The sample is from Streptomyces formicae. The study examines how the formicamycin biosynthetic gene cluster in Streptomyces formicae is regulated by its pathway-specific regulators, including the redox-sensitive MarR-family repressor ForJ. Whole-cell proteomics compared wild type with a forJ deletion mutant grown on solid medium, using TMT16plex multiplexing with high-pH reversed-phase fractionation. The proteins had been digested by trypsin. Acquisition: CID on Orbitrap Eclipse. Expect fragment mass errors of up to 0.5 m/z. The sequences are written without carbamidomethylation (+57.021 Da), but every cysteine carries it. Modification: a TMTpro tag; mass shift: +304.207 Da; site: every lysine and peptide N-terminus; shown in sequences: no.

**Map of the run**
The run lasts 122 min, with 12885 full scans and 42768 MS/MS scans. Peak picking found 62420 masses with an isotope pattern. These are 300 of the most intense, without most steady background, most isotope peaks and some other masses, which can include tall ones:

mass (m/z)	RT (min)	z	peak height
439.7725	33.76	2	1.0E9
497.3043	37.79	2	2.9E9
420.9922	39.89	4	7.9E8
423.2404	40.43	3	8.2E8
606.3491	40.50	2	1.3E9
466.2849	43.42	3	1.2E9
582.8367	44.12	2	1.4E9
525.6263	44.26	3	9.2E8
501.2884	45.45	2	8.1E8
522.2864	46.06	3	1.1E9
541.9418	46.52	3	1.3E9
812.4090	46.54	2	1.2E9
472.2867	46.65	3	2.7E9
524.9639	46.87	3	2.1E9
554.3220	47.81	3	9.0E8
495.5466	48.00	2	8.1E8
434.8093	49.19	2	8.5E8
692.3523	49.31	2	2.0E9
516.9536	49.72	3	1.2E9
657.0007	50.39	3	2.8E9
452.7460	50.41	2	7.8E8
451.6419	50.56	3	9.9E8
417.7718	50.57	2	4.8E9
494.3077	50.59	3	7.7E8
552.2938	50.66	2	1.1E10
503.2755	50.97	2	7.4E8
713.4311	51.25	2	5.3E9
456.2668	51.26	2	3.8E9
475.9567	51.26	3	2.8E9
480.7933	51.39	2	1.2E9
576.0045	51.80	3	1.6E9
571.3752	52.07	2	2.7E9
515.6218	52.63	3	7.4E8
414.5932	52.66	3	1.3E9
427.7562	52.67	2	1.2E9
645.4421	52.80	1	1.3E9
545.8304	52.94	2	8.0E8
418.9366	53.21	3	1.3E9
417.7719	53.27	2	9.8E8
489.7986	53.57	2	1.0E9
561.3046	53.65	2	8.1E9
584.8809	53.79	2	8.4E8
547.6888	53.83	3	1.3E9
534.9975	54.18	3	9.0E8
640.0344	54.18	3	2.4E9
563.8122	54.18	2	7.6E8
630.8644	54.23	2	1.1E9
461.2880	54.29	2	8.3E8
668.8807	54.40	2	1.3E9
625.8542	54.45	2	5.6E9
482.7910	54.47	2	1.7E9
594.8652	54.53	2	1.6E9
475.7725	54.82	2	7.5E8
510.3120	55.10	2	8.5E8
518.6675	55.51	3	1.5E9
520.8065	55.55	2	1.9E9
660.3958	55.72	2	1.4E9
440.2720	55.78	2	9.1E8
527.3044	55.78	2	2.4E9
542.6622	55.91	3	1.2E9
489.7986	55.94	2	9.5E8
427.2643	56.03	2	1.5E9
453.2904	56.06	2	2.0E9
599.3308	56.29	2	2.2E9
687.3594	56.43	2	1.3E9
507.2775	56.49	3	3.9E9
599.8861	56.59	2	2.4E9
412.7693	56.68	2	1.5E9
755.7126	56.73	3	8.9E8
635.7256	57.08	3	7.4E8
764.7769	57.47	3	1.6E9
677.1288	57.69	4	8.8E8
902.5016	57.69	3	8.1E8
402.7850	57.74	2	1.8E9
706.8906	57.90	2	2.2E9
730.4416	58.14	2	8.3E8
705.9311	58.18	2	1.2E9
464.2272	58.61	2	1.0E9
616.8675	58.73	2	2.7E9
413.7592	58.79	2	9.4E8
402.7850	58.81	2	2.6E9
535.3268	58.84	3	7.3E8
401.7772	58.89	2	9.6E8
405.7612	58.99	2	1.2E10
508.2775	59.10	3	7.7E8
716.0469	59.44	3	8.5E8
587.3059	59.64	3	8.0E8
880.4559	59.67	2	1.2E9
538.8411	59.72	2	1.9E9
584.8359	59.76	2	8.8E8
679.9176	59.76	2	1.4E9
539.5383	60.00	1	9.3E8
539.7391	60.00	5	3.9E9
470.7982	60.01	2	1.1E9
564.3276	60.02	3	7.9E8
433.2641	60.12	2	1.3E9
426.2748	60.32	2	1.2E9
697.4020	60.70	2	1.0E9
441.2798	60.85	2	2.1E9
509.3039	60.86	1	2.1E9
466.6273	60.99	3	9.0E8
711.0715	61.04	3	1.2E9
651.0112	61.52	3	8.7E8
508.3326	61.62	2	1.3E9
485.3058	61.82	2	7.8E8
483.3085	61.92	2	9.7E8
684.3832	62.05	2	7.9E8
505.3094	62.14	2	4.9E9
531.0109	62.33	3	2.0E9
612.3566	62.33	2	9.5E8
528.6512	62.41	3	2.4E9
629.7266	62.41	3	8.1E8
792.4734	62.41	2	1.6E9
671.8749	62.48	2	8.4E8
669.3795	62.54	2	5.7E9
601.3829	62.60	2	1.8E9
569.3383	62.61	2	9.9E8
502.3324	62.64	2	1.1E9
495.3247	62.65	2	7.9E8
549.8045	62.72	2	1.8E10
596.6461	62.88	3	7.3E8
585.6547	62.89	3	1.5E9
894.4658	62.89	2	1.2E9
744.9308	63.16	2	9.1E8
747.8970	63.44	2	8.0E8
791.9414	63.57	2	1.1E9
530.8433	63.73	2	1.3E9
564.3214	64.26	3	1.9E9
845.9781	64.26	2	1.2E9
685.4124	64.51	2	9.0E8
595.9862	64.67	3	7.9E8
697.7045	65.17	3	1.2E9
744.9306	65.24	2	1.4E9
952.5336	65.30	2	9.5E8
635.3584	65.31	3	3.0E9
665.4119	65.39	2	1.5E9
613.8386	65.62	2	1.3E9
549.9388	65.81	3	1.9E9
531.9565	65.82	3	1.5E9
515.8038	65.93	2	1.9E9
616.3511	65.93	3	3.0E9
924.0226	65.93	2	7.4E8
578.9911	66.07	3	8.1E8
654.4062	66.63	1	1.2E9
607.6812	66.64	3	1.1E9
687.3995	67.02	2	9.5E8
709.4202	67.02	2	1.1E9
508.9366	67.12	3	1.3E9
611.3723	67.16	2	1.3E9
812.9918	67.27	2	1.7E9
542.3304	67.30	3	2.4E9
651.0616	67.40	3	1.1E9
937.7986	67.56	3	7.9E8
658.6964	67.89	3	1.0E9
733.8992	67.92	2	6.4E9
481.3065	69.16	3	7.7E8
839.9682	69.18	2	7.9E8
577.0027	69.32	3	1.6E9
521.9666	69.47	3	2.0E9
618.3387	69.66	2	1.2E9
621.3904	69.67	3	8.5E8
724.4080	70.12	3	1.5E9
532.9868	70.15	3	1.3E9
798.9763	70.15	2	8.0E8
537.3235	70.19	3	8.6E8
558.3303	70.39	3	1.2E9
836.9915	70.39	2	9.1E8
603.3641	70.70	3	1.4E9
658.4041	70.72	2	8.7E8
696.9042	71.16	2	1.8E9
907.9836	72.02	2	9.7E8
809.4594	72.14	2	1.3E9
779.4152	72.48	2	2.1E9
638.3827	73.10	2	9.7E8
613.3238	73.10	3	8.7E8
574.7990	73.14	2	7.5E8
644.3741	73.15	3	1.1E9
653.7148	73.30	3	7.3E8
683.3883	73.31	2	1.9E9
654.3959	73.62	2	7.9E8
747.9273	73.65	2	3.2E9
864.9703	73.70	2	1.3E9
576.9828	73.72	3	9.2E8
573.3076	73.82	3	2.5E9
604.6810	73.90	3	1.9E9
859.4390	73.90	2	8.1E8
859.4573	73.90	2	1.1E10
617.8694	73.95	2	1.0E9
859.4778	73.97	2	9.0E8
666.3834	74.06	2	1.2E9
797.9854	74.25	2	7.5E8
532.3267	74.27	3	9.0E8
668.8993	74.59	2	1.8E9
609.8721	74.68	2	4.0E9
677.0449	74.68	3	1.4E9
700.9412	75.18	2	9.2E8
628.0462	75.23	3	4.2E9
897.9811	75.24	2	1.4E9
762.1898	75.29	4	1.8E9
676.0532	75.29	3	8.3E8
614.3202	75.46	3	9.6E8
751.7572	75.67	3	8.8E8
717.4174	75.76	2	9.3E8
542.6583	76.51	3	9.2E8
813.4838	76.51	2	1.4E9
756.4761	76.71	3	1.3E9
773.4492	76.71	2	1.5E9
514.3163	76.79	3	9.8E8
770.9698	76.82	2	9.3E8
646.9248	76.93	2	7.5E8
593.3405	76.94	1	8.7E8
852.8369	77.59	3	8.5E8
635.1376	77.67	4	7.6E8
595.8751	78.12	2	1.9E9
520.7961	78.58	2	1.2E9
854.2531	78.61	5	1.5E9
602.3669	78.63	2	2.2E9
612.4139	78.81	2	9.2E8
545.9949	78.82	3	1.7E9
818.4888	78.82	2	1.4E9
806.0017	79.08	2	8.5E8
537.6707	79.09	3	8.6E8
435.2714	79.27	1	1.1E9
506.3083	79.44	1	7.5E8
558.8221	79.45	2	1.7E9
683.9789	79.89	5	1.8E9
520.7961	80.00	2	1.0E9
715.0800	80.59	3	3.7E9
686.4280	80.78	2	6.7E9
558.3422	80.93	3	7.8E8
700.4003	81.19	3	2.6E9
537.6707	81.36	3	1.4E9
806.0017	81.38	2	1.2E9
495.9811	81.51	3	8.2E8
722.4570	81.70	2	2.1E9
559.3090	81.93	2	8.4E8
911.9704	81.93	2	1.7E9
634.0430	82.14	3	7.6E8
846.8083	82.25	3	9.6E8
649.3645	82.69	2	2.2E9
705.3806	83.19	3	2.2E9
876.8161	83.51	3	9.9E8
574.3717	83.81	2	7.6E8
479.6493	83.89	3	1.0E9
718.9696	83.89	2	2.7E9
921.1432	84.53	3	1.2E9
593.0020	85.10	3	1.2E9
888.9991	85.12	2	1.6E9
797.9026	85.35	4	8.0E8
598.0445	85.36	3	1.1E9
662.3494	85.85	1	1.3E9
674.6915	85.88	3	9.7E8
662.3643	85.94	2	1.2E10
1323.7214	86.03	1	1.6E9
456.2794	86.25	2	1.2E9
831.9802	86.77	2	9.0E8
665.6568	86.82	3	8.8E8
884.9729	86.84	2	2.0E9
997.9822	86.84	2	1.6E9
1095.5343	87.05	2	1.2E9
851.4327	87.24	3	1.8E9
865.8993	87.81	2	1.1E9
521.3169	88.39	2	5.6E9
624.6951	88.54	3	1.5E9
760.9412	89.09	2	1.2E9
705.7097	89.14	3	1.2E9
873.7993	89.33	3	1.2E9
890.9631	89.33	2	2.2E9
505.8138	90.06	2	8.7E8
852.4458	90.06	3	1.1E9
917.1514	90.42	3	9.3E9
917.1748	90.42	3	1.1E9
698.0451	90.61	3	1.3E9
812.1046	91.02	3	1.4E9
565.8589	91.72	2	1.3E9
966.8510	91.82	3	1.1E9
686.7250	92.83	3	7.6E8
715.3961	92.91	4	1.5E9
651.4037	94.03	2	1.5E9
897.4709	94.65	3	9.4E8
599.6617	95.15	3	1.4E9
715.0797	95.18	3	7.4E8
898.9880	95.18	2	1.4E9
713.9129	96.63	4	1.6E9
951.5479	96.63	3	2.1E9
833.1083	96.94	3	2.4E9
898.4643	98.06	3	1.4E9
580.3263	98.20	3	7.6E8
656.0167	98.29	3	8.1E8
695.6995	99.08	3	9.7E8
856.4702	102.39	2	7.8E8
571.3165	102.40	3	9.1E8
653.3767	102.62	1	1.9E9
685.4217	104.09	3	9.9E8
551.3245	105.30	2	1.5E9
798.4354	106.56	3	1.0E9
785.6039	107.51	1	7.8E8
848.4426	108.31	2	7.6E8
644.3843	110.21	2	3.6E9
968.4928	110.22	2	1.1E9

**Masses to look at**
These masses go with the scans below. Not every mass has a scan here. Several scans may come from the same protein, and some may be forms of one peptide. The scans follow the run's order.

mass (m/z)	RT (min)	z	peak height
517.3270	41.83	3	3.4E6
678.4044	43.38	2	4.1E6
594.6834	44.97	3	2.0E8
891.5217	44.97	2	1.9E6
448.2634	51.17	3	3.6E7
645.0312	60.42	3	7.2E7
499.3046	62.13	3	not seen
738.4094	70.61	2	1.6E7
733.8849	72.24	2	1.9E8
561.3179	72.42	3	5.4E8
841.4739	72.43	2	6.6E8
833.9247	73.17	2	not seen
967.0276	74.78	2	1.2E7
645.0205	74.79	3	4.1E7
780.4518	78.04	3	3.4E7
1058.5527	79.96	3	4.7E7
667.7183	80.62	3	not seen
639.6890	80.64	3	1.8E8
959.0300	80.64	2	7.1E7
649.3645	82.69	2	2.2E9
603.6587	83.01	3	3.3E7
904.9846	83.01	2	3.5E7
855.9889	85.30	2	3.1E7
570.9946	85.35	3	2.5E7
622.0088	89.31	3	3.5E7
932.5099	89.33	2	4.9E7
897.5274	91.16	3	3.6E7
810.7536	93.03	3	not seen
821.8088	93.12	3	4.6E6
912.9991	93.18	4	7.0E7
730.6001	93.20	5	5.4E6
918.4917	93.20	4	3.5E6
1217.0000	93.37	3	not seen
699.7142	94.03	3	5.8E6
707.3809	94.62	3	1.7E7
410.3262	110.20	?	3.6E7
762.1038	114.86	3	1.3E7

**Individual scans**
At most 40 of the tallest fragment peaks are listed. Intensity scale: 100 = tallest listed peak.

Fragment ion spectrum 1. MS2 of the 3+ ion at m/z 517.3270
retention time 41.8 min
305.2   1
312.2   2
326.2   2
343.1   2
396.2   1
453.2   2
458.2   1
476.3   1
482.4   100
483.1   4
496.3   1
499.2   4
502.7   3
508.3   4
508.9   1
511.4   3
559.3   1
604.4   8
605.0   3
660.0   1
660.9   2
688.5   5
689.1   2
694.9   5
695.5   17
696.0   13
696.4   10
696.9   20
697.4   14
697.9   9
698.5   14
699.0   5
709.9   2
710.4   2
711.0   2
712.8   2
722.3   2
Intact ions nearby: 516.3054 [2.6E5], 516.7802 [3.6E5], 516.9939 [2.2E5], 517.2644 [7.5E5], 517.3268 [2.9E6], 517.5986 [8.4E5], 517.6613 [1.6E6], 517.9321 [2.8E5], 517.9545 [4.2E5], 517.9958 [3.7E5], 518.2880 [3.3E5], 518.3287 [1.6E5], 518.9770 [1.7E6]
Peak annotations: [(604.4, "b6++"), (688.5, "b8++ +PA"), (511.4, "parent-H2O+++")]
Proposed peptide: QVTAAKPAR
How sure: fairly high
Other possibilities: none in contention

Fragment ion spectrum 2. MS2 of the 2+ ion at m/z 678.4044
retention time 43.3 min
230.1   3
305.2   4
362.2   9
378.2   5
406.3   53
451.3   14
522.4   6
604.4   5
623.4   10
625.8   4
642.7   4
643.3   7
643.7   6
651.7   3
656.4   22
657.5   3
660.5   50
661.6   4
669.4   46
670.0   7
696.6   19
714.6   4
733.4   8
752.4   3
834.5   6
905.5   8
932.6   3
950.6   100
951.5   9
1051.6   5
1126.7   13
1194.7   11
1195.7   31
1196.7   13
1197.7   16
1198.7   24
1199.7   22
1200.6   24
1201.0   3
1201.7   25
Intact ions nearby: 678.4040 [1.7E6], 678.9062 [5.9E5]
Peak annotations: [(451.3, "y1 +K"), (522.4, "y2 +A"), (623.4, "y3 +T"), (752.4, "y4 +E"), (950.6, "y6 +PT"), (406.3, "b1 +T"), (604.4, "b3 +PT"), (733.4, "b4 +E"), (834.5, "b5 +T"), (905.5, "b6 +A"), (932.6, "y6-H2O"), (378.2, "a1"), (669.4, "parent-H2O++"), (951.5, "y6 13C")]
Proposed peptide: TPTETAK
How sure: high
Other possibilities: none in contention

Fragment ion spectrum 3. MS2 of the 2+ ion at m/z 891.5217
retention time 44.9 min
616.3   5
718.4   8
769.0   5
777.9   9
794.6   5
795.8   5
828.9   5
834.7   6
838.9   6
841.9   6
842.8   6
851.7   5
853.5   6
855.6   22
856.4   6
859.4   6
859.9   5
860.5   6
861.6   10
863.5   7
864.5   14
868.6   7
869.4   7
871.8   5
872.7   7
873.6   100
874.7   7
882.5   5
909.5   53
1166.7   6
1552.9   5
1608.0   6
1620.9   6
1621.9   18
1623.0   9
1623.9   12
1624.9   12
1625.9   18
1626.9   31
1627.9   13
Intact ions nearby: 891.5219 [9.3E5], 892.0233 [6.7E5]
Peak annotations: [(616.3, "y6"), (873.6, "y8 +QE"), (794.6, "b2 +GK"), (909.5, "b3 +D"), (1166.7, "b5 +QE"), (1608.0, "b10"), (855.6, "y8-H2O"), (882.5, "parent-H2O++"), (874.7, "y8 13C")]
Proposed peptide: GKDQEVAVTAR
How sure: high
Other possibilities: none in contention

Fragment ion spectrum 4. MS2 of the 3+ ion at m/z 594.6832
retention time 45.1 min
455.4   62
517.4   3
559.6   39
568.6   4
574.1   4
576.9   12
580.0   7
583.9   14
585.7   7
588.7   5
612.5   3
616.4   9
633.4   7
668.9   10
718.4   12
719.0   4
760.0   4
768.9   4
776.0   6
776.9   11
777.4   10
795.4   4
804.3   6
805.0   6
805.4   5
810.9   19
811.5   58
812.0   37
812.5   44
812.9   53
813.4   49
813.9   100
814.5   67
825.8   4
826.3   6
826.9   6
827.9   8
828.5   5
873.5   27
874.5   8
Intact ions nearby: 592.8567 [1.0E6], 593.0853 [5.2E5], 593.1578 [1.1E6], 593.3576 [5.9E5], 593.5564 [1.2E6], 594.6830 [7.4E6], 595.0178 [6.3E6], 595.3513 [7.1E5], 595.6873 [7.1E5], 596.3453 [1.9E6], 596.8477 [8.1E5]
Peak annotations: [(517.4, "y5"), (616.4, "y6 +V"), (873.5, "y8 +QE"), (455.4, "b3++ +GKD"), (583.9, "b5++ +QE"), (633.4, "b6++ +V"), (668.9, "b7++ +A"), (718.4, "b8++ +V"), (777.4, "b2-NH3"), (874.5, "y8 13C")]
Proposed peptide: GKDQEVAVTAR
How sure: high
Other possibilities: none in contention

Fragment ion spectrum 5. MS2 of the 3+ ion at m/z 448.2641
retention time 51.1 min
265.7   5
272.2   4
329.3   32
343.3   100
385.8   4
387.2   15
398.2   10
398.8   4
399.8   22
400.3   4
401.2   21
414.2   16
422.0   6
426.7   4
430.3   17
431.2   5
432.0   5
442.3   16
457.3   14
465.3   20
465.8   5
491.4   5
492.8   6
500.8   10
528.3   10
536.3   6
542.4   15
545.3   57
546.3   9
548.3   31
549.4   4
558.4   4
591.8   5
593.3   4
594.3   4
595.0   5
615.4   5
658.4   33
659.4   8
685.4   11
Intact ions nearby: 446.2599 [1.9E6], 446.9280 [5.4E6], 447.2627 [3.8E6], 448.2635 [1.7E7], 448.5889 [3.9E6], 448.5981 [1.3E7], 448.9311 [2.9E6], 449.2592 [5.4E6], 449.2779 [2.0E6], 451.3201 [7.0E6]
Peak annotations: [(430.3, "y4"), (545.3, "y5 +D"), (658.4, "y6 +I"), (398.2, "y7++ +H"), (426.7, "y8++ +G"), (491.4, "b2 +SV"), (548.3, "b3 +G"), (685.4, "b4 +H"), (343.3, "b4++"), (399.8, "b5++ +I"), (457.3, "b6++ +D"), (492.8, "b7++ +A"), (528.3, "b8++ or y5-NH3"), (442.3, "parent-H2O+++"), (431.2, "y4 13C"), (546.3, "y5 13C"), (549.4, "b3 13C"), (659.4, "y6 13C")]
Proposed peptide: SVGHIDAAIR
How sure: high
Other possibilities: none in contention

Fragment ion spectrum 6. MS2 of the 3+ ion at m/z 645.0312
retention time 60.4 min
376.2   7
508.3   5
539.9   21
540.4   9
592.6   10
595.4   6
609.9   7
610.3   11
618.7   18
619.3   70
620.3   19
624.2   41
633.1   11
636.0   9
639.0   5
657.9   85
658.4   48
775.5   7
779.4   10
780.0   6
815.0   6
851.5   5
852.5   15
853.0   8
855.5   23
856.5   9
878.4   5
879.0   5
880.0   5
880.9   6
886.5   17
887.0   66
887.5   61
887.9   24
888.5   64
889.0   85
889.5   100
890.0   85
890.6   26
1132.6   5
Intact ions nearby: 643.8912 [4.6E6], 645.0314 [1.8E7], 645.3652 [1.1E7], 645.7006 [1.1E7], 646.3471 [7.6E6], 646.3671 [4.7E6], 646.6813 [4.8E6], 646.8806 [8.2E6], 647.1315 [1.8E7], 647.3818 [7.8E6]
Peak annotations: [(508.3, "y2 +GK"), (595.4, "y3 +S"), (855.5, "y5 +PY"), (657.9, "y9++"), (779.4, "y12++ +AGD"), (376.2, "b1 +A"), (619.3, "b4 +AGD"), (775.5, "b6 +GV"), (539.9, "b8++ +FR"), (639.0, "parent-H2O+++"), (620.3, "b4 13C"), (856.5, "y5 13C")]
Proposed peptide: AAGDGVFRPYSGK
How sure: high
Other possibilities: none in contention

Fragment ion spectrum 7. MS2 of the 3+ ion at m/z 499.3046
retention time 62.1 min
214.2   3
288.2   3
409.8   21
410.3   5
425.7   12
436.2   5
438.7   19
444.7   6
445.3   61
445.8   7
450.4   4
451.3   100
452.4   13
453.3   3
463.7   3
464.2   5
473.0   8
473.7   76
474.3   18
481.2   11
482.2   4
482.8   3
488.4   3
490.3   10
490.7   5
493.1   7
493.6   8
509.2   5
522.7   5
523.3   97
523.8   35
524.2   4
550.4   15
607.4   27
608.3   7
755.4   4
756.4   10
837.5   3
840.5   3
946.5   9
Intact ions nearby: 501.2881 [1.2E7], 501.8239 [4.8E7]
Peak annotations: [(451.3, "y1 +K"), (550.4, "y2 +V"), (607.4, "y3 +G"), (409.8, "b5++"), (445.3, "b6++ +A"), (946.5, "b7 +G"), (473.7, "b7++"), (523.3, "b8++ +V"), (436.2, "b6-H2O++"), (493.6, "parent-H2O+++"), (452.4, "y1 13C"), (608.3, "y3 13C")]
Proposed peptide: EALEAAGVK
How sure: very low
Other possibilities: ELAAEAGVK [very low]
The evidence is split between these peptides.

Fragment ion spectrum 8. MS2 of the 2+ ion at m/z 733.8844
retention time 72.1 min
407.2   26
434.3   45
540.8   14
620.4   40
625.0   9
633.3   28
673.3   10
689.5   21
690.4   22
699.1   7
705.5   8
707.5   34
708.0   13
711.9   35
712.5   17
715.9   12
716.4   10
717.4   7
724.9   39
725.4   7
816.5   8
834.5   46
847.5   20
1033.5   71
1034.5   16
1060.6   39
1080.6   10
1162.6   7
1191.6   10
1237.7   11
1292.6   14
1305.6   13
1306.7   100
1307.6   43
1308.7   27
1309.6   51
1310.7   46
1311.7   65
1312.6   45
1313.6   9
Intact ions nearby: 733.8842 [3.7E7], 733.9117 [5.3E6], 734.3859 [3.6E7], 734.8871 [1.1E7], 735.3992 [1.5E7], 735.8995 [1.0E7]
Peak annotations: [(407.2, "y3 +MTR"), (633.3, "y5 +PE"), (847.5, "y7 +IT"), (1033.5, "y8 +W"), (434.3, "b1 +E"), (620.4, "b2 +W"), (834.5, "b4 +IT"), (1060.6, "b6 +PE"), (1191.6, "b7 +M"), (1292.6, "b8 +T"), (816.5, "b4-H2O"), (705.5, "a3"), (716.4, "y6-H2O or b3-NH3"), (724.9, "parent-H2O++"), (1034.5, "y8 13C")]
Proposed peptide: EWITPEMTR
How sure: high
Other possibilities: none in contention

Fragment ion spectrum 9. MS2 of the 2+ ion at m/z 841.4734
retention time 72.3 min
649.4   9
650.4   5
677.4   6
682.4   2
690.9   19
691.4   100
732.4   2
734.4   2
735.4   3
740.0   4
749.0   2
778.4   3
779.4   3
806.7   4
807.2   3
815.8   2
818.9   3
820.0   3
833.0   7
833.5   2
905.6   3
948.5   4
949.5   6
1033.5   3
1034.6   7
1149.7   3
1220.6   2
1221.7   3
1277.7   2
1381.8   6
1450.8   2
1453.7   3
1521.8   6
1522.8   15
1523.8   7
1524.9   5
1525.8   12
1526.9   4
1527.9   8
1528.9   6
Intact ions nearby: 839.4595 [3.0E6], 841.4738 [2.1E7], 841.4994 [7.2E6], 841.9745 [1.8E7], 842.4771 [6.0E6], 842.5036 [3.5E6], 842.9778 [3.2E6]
Peak annotations: [(734.4, "y3 +KPW"), (1033.5, "y6 +EGL"), (649.4, "b3 +TQD"), (778.4, "b4 +E"), (948.5, "b6 +GL"), (690.9, "b7++ +K")]
Proposed peptide: TQDEGLKPW
How sure: low
Other possibilities: none in contention

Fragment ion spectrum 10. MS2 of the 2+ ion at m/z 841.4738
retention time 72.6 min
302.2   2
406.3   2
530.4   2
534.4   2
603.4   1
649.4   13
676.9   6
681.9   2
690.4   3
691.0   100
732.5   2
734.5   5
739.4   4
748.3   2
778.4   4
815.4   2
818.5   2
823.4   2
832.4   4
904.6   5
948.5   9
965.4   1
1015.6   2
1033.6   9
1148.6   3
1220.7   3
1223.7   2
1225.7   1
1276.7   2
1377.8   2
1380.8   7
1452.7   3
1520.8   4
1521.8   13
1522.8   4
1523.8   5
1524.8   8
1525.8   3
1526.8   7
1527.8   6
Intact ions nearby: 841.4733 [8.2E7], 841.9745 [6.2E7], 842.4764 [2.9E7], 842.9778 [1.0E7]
Peak annotations: [(302.2, "y2 +PW"), (734.5, "y3 +K"), (904.6, "y5 +GL"), (1033.6, "y6 +E"), (1148.6, "y7 +D"), (1276.7, "y8 +Q"), (406.3, "b1 +T"), (534.4, "b2 +Q"), (649.4, "b3 +D"), (778.4, "b4 +E"), (948.5, "b6 +GL"), (1380.8, "b7 +K"), (691.0, "b7++"), (739.4, "b8++ +P"), (818.5, "b5-NH3"), (832.4, "parent-H2O++")]
Proposed peptide: TQDEGLKPW
How sure: high
Other possibilities: none in contention

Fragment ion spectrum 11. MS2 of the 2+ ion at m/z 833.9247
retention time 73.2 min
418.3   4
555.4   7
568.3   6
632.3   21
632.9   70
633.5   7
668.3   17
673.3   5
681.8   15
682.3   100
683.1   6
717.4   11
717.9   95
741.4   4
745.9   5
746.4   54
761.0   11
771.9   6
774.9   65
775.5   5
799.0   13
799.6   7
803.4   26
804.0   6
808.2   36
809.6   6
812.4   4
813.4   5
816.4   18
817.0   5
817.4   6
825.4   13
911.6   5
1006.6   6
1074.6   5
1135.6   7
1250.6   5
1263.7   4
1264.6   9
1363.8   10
Peak annotations: no ion series assigned
Proposed peptide: none found

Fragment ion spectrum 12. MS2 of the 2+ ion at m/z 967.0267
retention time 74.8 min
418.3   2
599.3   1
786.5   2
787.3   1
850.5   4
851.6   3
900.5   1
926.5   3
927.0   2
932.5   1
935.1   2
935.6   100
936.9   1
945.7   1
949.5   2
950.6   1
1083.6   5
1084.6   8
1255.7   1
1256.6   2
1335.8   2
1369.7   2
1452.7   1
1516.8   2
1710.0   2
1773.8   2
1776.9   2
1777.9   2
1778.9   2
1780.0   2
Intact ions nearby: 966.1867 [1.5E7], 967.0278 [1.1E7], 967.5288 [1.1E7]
Peak annotations: [(599.3, "y6"), (1083.6, "y11"), (850.5, "b5")]
Proposed peptide: LM[+15.9949]LGDGTNIVGGVNPR
How sure: fairly high
Other possibilities: none in contention

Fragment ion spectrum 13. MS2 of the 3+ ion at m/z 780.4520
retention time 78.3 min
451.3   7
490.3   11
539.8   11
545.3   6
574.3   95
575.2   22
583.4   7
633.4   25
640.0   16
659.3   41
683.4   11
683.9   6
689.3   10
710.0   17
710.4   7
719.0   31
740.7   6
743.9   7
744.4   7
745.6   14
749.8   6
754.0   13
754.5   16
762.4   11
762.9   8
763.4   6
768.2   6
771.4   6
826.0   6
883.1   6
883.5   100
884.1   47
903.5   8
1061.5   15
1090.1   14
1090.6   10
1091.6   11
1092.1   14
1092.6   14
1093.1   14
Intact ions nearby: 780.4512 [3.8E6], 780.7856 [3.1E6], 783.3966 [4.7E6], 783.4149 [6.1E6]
Peak annotations: [(574.3, "y6"), (689.3, "y7 +D"), (903.5, "y9 +IT"), (1061.5, "y11 +SA"), (745.6, "y15++"), (490.3, "b3++ +KIE"), (539.8, "b4++ +V"), (583.4, "b5++ +S"), (640.0, "b6++ +L"), (683.4, "b7++ +S"), (719.0, "b8++ +A"), (826.0, "b10++ +IT"), (883.5, "b11++ +D"), (710.0, "b8-H2O++"), (575.2, "y6 13C")]
Proposed peptide: KIEVSLSAITDPSTGGR
How sure: high
Other possibilities: none in contention

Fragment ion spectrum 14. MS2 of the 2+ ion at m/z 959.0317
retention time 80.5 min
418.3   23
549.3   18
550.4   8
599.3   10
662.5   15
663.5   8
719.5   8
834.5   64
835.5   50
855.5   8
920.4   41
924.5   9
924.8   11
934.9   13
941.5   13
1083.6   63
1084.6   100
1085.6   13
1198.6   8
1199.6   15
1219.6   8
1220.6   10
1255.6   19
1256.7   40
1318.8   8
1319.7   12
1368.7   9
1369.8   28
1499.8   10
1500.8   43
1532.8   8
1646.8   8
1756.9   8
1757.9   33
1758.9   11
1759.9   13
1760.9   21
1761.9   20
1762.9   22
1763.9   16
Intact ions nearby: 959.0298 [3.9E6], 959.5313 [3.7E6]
Against scan 12, this peptide measures about 15.99 Da lighter. The peaks in common include scan 12's y6 and y11. Shifted by that mass: that scan's b5 to 834.5.
Peak annotations: [(599.3, "y6"), (1083.6, "y11"), (1198.6, "y12 +D"), (1255.6, "y13 +G"), (1368.7, "y14 +L"), (1499.8, "y15 +M"), (418.3, "b1 +L"), (549.3, "b2 +M"), (662.5, "b3 +L"), (719.5, "b4 +G"), (834.5, "b5 +D"), (1219.6, "b9"), (1318.8, "b10 +V"), (550.4, "b2 13C"), (663.5, "b3 13C")]
Proposed peptide: LMLGDGTNIVGGVNPR
How sure: fairly high
Other possibilities: none in contention

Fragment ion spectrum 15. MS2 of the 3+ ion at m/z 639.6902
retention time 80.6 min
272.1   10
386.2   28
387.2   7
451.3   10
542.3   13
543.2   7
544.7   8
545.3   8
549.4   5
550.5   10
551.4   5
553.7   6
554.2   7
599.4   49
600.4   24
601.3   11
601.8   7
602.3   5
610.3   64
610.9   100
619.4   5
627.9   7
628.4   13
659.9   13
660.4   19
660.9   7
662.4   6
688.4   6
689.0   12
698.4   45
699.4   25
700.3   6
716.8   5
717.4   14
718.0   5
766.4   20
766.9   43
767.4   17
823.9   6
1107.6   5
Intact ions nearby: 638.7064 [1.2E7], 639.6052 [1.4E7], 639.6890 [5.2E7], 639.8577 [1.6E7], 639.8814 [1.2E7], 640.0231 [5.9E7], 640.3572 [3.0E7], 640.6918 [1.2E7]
The same neutral mass as scan 14, at another charge and at about the same time. Shared peaks include that scan's b2, b3 and y6.
Peak annotations: [(272.1, "y2 +PR"), (386.2, "y3 +N"), (542.3, "y5 +GV"), (599.4, "y6 +G"), (698.4, "y7 +V"), (628.4, "y13++"), (549.4, "b2 +LM"), (662.4, "b3 +L"), (610.3, "b9++"), (659.9, "b10++ +V"), (688.4, "b11++ +G"), (717.4, "b12++ +G"), (766.9, "b13++ +V"), (619.4, "y13-H2O++"), (544.7, "b8-H2O++"), (387.2, "y3 13C"), (600.4, "y6 13C"), (699.4, "y7 13C")]
Proposed peptide: LMLGDGTNIVGGVNPR
How sure: fairly high
Other possibilities: none in contention

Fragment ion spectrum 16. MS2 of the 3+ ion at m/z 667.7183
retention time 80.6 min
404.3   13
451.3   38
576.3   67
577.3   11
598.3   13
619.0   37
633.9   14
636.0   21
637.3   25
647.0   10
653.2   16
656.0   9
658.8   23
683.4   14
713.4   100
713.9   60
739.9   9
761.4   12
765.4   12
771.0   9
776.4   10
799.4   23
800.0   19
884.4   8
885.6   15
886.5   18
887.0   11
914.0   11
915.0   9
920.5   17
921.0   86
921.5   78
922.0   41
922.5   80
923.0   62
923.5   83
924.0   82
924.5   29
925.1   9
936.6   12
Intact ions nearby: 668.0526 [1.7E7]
Peak annotations: [(765.4, "y6"), (713.4, "y9++ +KVE"), (771.0, "y10++ +D"), (799.4, "y11++ +G"), (404.3, "b1 +V"), (576.3, "b3 +GD"), (619.0, "b6++ +KVE"), (761.4, "b8++ +VW"), (885.6, "b10++ +FT"), (914.0, "b11++ +G"), (577.3, "b3 13C")]
Proposed peptide: VGDKVEVWFTGR
How sure: high
Other possibilities: none in contention

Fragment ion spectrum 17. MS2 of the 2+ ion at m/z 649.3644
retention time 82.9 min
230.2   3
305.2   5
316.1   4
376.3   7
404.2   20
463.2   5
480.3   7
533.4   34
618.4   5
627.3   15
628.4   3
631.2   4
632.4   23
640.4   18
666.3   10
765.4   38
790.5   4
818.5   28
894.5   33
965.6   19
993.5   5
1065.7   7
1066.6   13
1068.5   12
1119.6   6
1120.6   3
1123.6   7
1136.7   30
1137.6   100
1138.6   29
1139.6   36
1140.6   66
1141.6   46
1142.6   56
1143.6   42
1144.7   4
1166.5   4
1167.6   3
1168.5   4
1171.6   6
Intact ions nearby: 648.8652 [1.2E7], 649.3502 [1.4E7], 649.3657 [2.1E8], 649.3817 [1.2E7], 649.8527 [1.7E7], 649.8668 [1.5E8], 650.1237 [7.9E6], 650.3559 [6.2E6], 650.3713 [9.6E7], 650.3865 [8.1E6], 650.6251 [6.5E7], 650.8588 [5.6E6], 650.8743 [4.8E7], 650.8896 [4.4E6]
Peak annotations: [(480.3, "y4"), (666.3, "y5 +W"), (765.4, "y6 +V"), (894.5, "y7 +E"), (404.2, "b1 +V"), (533.4, "b2 +E"), (632.4, "b3 +V"), (818.5, "b4 +W"), (965.6, "b5 +F"), (1066.6, "b6 +T"), (1123.6, "b7 +G"), (316.1, "y3-NH3"), (463.2, "y4-NH3"), (376.3, "a1"), (790.5, "a4"), (640.4, "parent-H2O++")]
Proposed peptide: VEVWFTGR
How sure: high
Other possibilities: none in contention

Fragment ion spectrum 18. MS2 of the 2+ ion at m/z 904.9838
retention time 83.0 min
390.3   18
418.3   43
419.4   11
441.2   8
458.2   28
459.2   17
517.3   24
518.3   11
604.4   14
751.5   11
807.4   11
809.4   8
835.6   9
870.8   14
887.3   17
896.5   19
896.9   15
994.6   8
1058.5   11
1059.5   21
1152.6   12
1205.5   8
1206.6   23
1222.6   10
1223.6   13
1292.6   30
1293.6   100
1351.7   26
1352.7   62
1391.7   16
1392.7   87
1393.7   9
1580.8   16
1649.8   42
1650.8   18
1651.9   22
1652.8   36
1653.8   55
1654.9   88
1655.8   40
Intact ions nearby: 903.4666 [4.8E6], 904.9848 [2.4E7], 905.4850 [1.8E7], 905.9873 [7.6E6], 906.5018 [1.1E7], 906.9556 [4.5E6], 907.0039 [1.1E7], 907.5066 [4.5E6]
Peak annotations: [(458.2, "y3 +PWR"), (887.3, "y8"), (1058.5, "y10 +GN"), (1205.5, "y11 +F"), (1292.6, "y12 +S"), (1391.7, "y13 +V"), (418.3, "b1 +L"), (517.3, "b2 +V"), (604.4, "b3 +S"), (751.5, "b4 +F"), (1222.6, "b10"), (1351.7, "b11 +E"), (441.2, "y3-NH3"), (390.3, "a1"), (896.9, "parent-NH3++"), (419.4, "b1 13C"), (518.3, "b2 13C")]
Proposed peptide: LVSFGNASAAEPWR
How sure: high
Other possibilities: none in contention

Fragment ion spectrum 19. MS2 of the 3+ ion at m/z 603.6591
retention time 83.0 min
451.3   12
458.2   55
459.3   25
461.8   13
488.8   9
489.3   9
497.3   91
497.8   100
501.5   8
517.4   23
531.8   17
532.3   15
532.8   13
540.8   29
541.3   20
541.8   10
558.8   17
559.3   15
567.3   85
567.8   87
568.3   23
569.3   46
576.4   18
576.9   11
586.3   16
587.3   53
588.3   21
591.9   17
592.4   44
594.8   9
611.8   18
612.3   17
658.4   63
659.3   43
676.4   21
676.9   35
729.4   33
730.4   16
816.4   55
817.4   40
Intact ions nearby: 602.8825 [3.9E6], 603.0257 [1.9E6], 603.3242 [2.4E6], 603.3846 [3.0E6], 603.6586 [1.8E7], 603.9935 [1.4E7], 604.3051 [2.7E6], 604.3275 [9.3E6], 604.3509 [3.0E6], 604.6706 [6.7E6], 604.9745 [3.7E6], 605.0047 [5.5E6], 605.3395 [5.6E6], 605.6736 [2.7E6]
Peak annotations: [(458.2, "y3 +PWR"), (587.3, "y4 +E"), (658.4, "y5 +A"), (729.4, "y6 +A"), (816.4, "y7 +S"), (501.5, "y9++ +NA"), (517.4, "b2 +LV"), (497.3, "b7++"), (540.8, "b8++ +S"), (611.8, "b10++ +AA"), (676.4, "b11++ +E"), (567.3, "b9-H2O++"), (576.4, "b9++ or a3"), (588.3, "y4 13C"), (730.4, "y6 13C")]
Proposed peptide: LVSFGNASAAEPWR
How sure: high
Other possibilities: none in contention

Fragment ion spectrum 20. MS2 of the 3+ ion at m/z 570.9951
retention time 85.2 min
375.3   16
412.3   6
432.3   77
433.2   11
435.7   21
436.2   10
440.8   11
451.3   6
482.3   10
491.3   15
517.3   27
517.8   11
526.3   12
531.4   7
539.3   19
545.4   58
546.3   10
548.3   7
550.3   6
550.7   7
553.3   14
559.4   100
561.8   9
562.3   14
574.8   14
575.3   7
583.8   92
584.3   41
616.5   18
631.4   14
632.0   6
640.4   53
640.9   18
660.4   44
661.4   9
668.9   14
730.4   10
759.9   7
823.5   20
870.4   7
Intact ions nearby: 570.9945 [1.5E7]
Peak annotations: [(375.3, "y3 +SIR"), (432.3, "y4 +G"), (545.4, "y5 +I"), (616.5, "y6 +A"), (730.4, "y7 +N"), (526.3, "y10++ +YGT"), (531.4, "b2 +LL"), (660.4, "b3 +E"), (823.5, "b4 +Y"), (412.3, "b4++"), (491.3, "b6++ +GT"), (548.3, "b7++ +N"), (583.8, "b8++ +A"), (640.4, "b9++ +I"), (668.9, "b10++ +G"), (870.4, "y9-H2O"), (482.3, "b6-H2O++"), (539.3, "b7-H2O++"), (574.8, "b8-H2O++"), (631.4, "b9-H2O++"), (759.9, "b12-H2O++"), (433.2, "y4 13C"), (546.3, "y5 13C"), (661.4, "b3 13C")]
Proposed peptide: LLEYGTNAIGSIR
How sure: high
Other possibilities: none in contention

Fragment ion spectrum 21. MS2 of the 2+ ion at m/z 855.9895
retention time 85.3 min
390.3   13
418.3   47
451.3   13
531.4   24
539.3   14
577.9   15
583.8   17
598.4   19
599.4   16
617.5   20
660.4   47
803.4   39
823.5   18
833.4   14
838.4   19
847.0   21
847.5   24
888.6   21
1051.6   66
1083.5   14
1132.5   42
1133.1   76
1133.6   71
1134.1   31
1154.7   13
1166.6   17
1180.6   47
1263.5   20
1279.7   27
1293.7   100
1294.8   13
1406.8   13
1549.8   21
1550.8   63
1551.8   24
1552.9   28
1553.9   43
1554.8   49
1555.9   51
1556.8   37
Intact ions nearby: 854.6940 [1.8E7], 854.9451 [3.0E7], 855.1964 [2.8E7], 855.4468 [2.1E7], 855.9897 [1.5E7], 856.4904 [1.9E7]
The same neutral mass as scan 20, in a different charge state and at about the same time. Shared peaks include that scan's b2, b3 and b4.
Peak annotations: [(888.6, "y9"), (1051.6, "y10 +Y"), (1180.6, "y11 +E"), (1293.7, "y12 +L"), (418.3, "b1 +L"), (531.4, "b2 +L"), (660.4, "b3 +E"), (823.5, "b4 +Y"), (1166.6, "b8"), (1279.7, "b9 +I"), (598.4, "y6-H2O"), (1406.8, "b11-NH3"), (390.3, "a1"), (847.0, "parent-H2O++"), (1294.8, "y12 13C")]
Proposed peptide: LLEYGTNAIGSIR
How sure: high
Other possibilities: none in contention

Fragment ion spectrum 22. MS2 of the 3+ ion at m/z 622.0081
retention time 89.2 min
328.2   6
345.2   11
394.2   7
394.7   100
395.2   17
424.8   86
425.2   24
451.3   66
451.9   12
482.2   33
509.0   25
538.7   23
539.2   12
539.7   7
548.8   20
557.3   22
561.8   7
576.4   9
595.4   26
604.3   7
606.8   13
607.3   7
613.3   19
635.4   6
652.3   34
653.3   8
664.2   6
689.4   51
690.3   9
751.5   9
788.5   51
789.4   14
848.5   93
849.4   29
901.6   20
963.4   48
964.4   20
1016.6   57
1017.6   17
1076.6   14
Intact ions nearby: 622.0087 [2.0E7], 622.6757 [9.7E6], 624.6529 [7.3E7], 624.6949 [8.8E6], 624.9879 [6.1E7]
Peak annotations: [(595.4, "y5"), (652.3, "y6 +G"), (751.5, "y7 +V"), (848.5, "y8 +P"), (424.8, "y8++"), (963.4, "y9 +D"), (482.2, "y9++"), (1076.6, "y10 +L"), (538.7, "y10++"), (576.4, "b3 +GVD"), (689.4, "b4 +L"), (788.5, "b5 +V"), (394.7, "b5++"), (901.6, "b6 +L"), (451.3, "b6++"), (1016.6, "b7 +D"), (509.0, "b7++"), (557.3, "b8++ +P"), (606.8, "b9++ +V"), (664.2, "b11++ +GG"), (653.3, "y6 13C"), (690.3, "b4 13C"), (789.4, "b5 13C"), (849.4, "y8 13C"), (964.4, "y9 13C"), (1017.6, "b7 13C")]
Proposed peptide: GVDLVLDPVGGDTFR
How sure: high
Other possibilities: none in contention

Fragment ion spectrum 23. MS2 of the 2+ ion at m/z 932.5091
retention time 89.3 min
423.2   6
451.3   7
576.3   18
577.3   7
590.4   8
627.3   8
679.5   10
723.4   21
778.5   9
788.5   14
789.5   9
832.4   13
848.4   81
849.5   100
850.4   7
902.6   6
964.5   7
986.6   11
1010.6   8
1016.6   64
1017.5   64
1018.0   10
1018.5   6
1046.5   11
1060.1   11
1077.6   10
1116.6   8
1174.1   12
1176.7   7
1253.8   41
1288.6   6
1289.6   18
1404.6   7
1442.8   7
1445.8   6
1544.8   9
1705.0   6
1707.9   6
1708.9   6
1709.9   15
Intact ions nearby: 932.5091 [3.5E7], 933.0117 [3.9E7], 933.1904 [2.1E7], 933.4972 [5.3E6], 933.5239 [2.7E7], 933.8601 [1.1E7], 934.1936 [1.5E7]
The same neutral mass as scan 22, in a different charge state and at about the same time. The peaks in common include scan 22's b3, b5, b7 and y8.
Peak annotations: [(423.2, "y3 +TFR"), (848.4, "y8"), (1288.6, "y12"), (576.3, "b3 +GVD"), (788.5, "b5 +LV"), (1016.6, "b7 +LD"), (789.5, "b5 13C")]
Proposed peptide: GVDLVLDPVGGDTFR
How sure: fairly high
Other possibilities: none in contention

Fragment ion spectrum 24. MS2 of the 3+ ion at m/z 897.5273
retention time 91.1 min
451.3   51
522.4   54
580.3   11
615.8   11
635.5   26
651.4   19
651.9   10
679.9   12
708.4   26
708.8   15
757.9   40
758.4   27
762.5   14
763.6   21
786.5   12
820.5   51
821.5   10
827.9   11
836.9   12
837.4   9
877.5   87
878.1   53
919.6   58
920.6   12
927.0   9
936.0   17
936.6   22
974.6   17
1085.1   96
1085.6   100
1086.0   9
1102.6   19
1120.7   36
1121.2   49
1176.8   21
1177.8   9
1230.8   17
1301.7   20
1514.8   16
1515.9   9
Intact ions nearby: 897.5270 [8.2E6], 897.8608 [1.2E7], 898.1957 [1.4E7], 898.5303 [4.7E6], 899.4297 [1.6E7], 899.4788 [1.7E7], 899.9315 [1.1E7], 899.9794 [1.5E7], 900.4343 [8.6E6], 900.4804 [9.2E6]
Peak annotations: [(451.3, "y1 +K"), (522.4, "y2 +A"), (635.5, "y3 +L"), (763.6, "y4 +Q"), (820.5, "y5 +G"), (919.6, "y6 +V"), (1176.8, "y9 +GTV"), (762.5, "b5"), (974.6, "b7 +LV"), (1102.6, "b8 +Q"), (1230.8, "b10 +GA"), (1301.7, "b11 +A"), (651.4, "b11++"), (679.9, "b12++ +G"), (708.4, "b13++ +G"), (1514.8, "b14 +V"), (757.9, "b14++"), (836.9, "b16++ +GT"), (936.0, "b18++ +VV"), (1085.1, "b21++ +GQL"), (1120.7, "b22++ +A"), (877.5, "b17-H2O++"), (927.0, "b18-H2O++"), (821.5, "y5 13C"), (920.6, "y6 13C"), (1177.8, "y9 13C"), (1515.9, "b14 13C")]
Proposed peptide: AGETVLVQGAAGGVGTVVGQLAK
How sure: high
Other possibilities: none in contention

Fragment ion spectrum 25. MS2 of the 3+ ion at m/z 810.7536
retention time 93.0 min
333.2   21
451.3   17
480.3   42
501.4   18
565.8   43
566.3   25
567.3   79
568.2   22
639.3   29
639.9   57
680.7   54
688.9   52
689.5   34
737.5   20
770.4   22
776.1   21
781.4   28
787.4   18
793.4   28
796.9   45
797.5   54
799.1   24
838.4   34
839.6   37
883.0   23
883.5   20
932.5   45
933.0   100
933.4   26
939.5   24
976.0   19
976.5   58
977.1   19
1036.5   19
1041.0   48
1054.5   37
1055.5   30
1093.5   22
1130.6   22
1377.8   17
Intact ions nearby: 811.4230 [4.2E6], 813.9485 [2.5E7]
Peak annotations: [(333.2, "y3 +SAR"), (480.3, "y4 +F"), (567.3, "y5 +S"), (781.4, "y7 +DV"), (838.4, "y8 +G"), (939.5, "y9 +T"), (1054.5, "y10 +D"), (501.4, "b7++"), (1130.6, "b8 +E"), (565.8, "b8++"), (688.9, "b10++ +FV"), (796.9, "b12++ +DT"), (883.0, "b14++ +GD"), (932.5, "b15++ +V"), (976.0, "b16++ +S"), (1093.5, "b18++ +FS"), (1036.5, "y10-H2O"), (737.5, "b11-H2O++"), (568.2, "y5 13C"), (1055.5, "y10 13C")]
Proposed peptide: IVGGQLEEFVDTGDVSFSAR
How sure: fairly high
Other possibilities: none in contention

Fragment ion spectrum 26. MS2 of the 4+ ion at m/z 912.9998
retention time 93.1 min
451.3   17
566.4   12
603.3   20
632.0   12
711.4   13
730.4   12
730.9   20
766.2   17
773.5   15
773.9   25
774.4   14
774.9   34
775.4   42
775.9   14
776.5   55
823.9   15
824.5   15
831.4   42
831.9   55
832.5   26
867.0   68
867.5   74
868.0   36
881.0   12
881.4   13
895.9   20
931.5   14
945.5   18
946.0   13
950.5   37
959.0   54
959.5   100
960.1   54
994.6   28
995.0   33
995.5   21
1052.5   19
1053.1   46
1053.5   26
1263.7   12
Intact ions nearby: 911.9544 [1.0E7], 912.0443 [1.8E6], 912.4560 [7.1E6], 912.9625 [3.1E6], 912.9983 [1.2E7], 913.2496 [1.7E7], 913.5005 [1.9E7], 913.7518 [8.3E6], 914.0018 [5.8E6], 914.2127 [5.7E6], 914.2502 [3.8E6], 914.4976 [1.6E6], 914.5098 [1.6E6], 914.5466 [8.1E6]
Peak annotations: [(451.3, "y1 +K"), (566.4, "y2 +D"), (776.5, "y4 +PL"), (773.5, "y12++"), (823.9, "y13++ +T"), (881.0, "y14++ +N"), (959.0, "y16++ +GV"), (995.0, "y17++ +A"), (603.3, "b3 +LNA"), (867.0, "b16++"), (895.9, "b17++ +G"), (945.5, "b18++ +V"), (1053.1, "b20++ +NT")]
Proposed peptide: LNAPGVTSFAGTGALAGVNTPLAGTDTNPLDK
How sure: fairly high
Other possibilities: none in contention

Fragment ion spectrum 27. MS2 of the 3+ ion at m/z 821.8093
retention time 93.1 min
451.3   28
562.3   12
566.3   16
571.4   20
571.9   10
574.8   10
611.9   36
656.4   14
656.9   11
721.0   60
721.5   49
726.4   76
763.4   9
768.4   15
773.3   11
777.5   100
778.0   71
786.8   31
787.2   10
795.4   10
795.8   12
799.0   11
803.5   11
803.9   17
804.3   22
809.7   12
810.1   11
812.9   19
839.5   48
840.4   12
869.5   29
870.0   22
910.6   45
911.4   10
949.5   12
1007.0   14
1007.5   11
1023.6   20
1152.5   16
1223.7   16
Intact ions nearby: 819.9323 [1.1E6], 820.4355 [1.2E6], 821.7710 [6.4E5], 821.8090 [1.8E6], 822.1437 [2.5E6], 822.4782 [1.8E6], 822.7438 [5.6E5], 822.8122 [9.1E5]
Peak annotations: [(451.3, "y1 +K"), (566.3, "y2 +D"), (726.4, "y3 +C"), (839.5, "y4 +I"), (910.6, "y5 +A"), (1023.6, "y6 +L"), (1152.5, "y7 +E"), (1223.7, "y8 +A"), (571.4, "b8++"), (656.4, "b10++ +VA"), (721.0, "b11++ +E"), (777.5, "b12++ +L"), (812.9, "b13++ +A"), (869.5, "b14++ +I"), (949.5, "b15++ +C"), (1007.0, "b16++ +D"), (562.3, "b8-H2O++"), (768.4, "b12-H2O++"), (611.9, "b9-H2O++ or y8++"), (840.4, "y4 13C"), (911.4, "y5 13C")]
Proposed peptide: TVLVVTHSVAELAICDK
How sure: medium
Other possibilities: TVLVVTHSVAELALCDK [very low]
I/L variants: identical fragment masses.

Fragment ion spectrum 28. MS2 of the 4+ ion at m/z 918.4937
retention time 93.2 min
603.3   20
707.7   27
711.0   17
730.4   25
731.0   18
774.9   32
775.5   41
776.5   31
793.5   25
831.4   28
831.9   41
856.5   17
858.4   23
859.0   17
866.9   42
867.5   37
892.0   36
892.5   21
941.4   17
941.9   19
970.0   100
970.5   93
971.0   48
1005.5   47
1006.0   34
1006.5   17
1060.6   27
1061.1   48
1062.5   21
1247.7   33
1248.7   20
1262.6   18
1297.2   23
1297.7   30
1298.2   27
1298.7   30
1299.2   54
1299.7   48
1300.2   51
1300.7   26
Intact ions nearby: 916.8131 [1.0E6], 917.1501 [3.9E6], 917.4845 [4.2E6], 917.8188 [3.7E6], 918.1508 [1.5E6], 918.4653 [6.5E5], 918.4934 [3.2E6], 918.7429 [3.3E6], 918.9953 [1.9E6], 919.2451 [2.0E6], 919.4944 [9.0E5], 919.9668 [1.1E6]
Peak annotations: [(892.0, "y14++"), (941.4, "y15++ +V"), (970.0, "y16++ +G"), (1005.5, "y17++ +A"), (1062.5, "y18++ +L"), (603.3, "b3 +LNA"), (856.5, "b6 +PGV"), (1262.6, "b10"), (711.0, "b12++ +GT"), (866.9, "b16++")]
Proposed peptide: LNAPGVTSFAGTGALAGVNTPLAGTDTNPLDK with a sodium ion in place of a proton (+21.982 Da) (unlocalised)
How sure: low
Other possibilities: none in contention

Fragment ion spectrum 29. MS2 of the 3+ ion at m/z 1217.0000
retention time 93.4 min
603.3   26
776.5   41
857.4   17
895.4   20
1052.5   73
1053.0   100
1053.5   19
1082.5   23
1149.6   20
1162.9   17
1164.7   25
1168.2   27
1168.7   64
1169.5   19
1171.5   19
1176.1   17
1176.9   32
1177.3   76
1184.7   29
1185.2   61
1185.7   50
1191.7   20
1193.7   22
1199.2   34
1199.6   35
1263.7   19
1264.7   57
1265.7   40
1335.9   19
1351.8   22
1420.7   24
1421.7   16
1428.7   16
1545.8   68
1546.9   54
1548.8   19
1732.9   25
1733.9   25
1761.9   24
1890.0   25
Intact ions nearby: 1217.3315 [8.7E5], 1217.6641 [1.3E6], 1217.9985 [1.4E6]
The same neutral mass as scan 26, in a different charge state and at about the same time. The peaks in common include scan 26's b3, b20++ and y4.
Peak annotations: [(776.5, "y4"), (1264.7, "y9"), (1335.9, "y10 +A"), (1545.8, "y12 +PL"), (603.3, "b3 +LNA"), (1191.7, "b9"), (1420.7, "b12 +AGT"), (1548.8, "b14 +GA"), (1732.9, "b16 +LA"), (895.4, "b17++ +G"), (1053.0, "b20++ +VNT"), (1761.9, "a17"), (1428.7, "b28-H2O++ or b28-NH3++"), (1265.7, "y9 13C"), (1421.7, "b12 13C"), (1546.9, "y12 13C"), (1733.9, "b16 13C")]
Proposed peptide: LNAPGVTSFAGTGALAGVNTPLAGTDTNPLDK
How sure: fairly high
Other possibilities: none in contention

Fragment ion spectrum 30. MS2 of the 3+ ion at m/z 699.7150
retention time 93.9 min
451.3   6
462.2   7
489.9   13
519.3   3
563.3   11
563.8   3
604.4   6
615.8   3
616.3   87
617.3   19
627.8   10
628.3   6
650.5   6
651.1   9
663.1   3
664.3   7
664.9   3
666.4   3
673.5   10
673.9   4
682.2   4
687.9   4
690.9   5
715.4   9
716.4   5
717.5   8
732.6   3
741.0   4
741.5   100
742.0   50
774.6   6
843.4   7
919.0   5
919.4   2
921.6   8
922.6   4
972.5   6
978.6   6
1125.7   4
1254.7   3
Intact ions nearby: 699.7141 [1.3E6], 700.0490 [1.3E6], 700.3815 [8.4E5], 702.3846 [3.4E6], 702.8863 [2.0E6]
Peak annotations: [(462.2, "y4"), (519.3, "y5 +G"), (616.3, "y6 +P"), (715.4, "y7 +V"), (843.4, "y8 +Q"), (972.5, "y9 +E"), (690.9, "y13++"), (604.4, "b3 +SVL"), (717.5, "b4 +L"), (774.6, "b5 +G"), (921.6, "b6 +F"), (978.6, "b7 +G"), (489.9, "b7++"), (1125.7, "b8 +F"), (563.3, "b8++"), (1254.7, "b9 +E"), (627.8, "b9++"), (741.5, "b11++ +QV"), (732.6, "b11-H2O++"), (617.3, "y6 13C"), (716.4, "y7 13C"), (922.6, "b6 13C")]
Proposed peptide: SVLLGFGFEQVPGSAER
How sure: high
Other possibilities: none in contention

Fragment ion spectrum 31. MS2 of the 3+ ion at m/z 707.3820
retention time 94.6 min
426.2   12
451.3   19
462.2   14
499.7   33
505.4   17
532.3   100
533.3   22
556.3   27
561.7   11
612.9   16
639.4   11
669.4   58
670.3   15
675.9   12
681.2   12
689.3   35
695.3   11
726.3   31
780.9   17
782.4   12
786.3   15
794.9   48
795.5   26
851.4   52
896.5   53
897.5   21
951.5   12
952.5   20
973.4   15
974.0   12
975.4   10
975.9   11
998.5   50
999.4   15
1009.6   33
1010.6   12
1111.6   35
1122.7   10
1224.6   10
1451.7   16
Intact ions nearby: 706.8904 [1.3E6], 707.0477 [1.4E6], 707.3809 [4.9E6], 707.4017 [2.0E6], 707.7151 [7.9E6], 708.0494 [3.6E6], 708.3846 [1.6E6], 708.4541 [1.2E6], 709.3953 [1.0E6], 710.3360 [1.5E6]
Peak annotations: [(532.3, "y4"), (669.4, "y5 +H"), (782.4, "y6 +L"), (896.5, "y7 +N"), (1009.6, "y8 +I"), (505.4, "y8++"), (1122.7, "y9 +L"), (561.7, "y9++"), (851.4, "b5"), (426.2, "b5++"), (998.5, "b6 +F"), (499.7, "b6++"), (1111.6, "b7 +L"), (556.3, "b7++"), (1224.6, "b8 +I"), (612.9, "b8++"), (1451.7, "b10 +NL"), (726.3, "b10++"), (794.9, "b11++ +H"), (973.4, "b14++ +PFL"), (695.3, "a3"), (533.3, "y4 13C"), (670.3, "y5 13C"), (897.5, "y7 13C"), (999.4, "b6 13C"), (1010.6, "y8 13C")]
Proposed peptide: ECEAGFLINLHPFLR
How sure: high
Other possibilities: none in contention

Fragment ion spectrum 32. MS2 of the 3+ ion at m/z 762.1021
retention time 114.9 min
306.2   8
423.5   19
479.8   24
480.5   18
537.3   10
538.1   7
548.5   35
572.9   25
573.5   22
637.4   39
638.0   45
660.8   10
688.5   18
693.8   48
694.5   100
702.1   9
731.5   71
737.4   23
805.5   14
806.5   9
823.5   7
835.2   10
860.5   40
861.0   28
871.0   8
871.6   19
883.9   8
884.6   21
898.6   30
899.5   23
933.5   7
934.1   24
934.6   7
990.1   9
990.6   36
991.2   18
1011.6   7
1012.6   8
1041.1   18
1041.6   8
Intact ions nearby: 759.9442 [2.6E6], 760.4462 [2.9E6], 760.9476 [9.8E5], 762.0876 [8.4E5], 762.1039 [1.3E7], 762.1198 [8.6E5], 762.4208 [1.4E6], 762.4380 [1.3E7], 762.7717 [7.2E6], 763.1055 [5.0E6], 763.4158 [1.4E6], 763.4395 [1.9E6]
Peak annotations: [(306.2, "y3 +TEG"), (688.5, "y7"), (898.6, "y9 +PL"), (1011.6, "y10 +I"), (479.8, "b7++"), (537.3, "b8++ +D"), (572.9, "b9++ +A"), (637.4, "b10++ +E"), (693.8, "b11++ +I"), (883.9, "b15++"), (933.5, "b16++ +V"), (990.1, "b17++ +I"), (1041.1, "b18++ +T")]
Proposed peptide: AAVVEAIDAEIPLAVVITEG
How sure: low
Other possibilities: none in contention

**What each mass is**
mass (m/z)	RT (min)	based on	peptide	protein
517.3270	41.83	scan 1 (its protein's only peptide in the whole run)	QVTAAKPAR	Putative lipoprotein (A0A291Q7F9) (rests on one peptide)
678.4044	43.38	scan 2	TPTETAK	sucD
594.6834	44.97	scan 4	GKDQEVAVTAR	Zinc carboxypeptidase (A0A291Q522)
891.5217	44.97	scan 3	GKDQEVAVTAR	Zinc carboxypeptidase (A0A291Q522)
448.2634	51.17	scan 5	SVGHIDAAIR	Putative endonuclease (A0A291QBY8)
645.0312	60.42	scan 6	AAGDGVFRPYSGK	Zinc carboxypeptidase (A0A291Q522)
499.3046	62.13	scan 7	EALEAAGVK (only a guess)	sucD, if the peptide is right
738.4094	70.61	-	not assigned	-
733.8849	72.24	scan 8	EWITPEMTR	Zinc carboxypeptidase (A0A291Q522)
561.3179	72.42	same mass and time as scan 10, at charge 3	TQDEGLKPW	Zinc carboxypeptidase (A0A291Q522)
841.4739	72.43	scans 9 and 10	TQDEGLKPW	Zinc carboxypeptidase (A0A291Q522)
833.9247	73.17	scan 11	not assigned	-
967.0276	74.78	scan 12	LM[+15.9949]LGDGTNIVGGVNPR	sucD
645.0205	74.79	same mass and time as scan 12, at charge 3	LM[+15.9949]LGDGTNIVGGVNPR	sucD
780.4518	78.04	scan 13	KIEVSLSAITDPSTGGR	Zinc carboxypeptidase (A0A291Q522)
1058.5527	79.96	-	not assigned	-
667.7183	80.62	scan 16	VGDKVEVWFTGR	Zinc carboxypeptidase (A0A291Q522)
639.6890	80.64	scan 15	LMLGDGTNIVGGVNPR	sucD
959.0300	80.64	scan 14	LMLGDGTNIVGGVNPR	sucD
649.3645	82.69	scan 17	VEVWFTGR	Zinc carboxypeptidase (A0A291Q522)
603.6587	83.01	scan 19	LVSFGNASAAEPWR	Quinone oxidoreductase (A0A291QDC8)
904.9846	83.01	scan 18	LVSFGNASAAEPWR	Quinone oxidoreductase (A0A291QDC8)
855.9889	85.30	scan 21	LLEYGTNAIGSIR	Putative endonuclease (A0A291QBY8)
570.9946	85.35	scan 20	LLEYGTNAIGSIR	Putative endonuclease (A0A291QBY8)
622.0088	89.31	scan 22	GVDLVLDPVGGDTFR	Quinone oxidoreductase (A0A291QDC8)
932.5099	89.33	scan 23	GVDLVLDPVGGDTFR	Quinone oxidoreductase (A0A291QDC8)
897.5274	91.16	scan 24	AGETVLVQGAAGGVGTVVGQLAK	Quinone oxidoreductase (A0A291QDC8)
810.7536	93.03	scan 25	IVGGQLEEFVDTGDVSFSAR	ABC transporter ATP-binding protein (A0A291Q5C0)
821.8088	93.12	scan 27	TVLVVTHSVAELAICDK (I or L uncertain)	ABC transporter ATP-binding protein (A0A291Q5C0)
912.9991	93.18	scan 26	LNAPGVTSFAGTGALAGVNTPLAGTDTNPLDK	Zinc carboxypeptidase (A0A291Q522)
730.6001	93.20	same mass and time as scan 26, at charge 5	LNAPGVTSFAGTGALAGVNTPLAGTDTNPLDK	Zinc carboxypeptidase (A0A291Q522)
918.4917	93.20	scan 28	LNAPGVTSFAGTGALAGVNTPLAGTDTNPLDK, carrying a sodium ion in place of a proton (+21.982 Da) at an undetermined site (only a guess)	Zinc carboxypeptidase (A0A291Q522), if the peptide is right
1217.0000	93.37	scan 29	LNAPGVTSFAGTGALAGVNTPLAGTDTNPLDK	Zinc carboxypeptidase (A0A291Q522)
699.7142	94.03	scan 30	SVLLGFGFEQVPGSAER	Zinc carboxypeptidase (A0A291Q522)
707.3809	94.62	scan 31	ECEAGFLINLHPFLR	Zinc carboxypeptidase (A0A291Q522)
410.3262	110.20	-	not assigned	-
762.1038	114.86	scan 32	AAVVEAIDAEIPLAVVITEG (uncertain)	sucD, if the peptide is right

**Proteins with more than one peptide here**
- Scans 2, 12, 14 and 15: 2 peptides of Succinate--CoA ligase [ADP-forming] subunit alpha (sucD, A0A291QEC2). These scans cover residues 27-42 and 280-286 of its 294 residues. Scans 7 and 32 may belong here too.
- Scans 3, 4, 6, 8, 10, 13, 16, 17, 26, 29, 30 and 31: 10 peptides of Zinc carboxypeptidase (KY5_1872c, A0A291Q522). These scans cover residues 114-126, 188-196, 470-480, 497-505, 531-542, 674-705, 821-835, 878-894 and 956-972 of its 985 residues. Scans 9 and 28 may belong here too.
- Scans 5, 20 and 21: 2 peptides of Putative endonuclease (KY5_4203c, A0A291QBY8). These scans cover residues 71-83 and 584-593 of its 731 residues.
- Scans 18, 19, 22, 23 and 24: 3 peptides of Quinone oxidoreductase (KY5_4594c, A0A291QDC8). These scans cover residues 138-160, 205-219 and 231-244 of its 324 residues.
- Scans 25 and 27: 2 peptides of ABC transporter ATP-binding protein (KY5_1710c, A0A291Q5C0). These scans cover residues 309-328 and 511-527 of its 889 residues.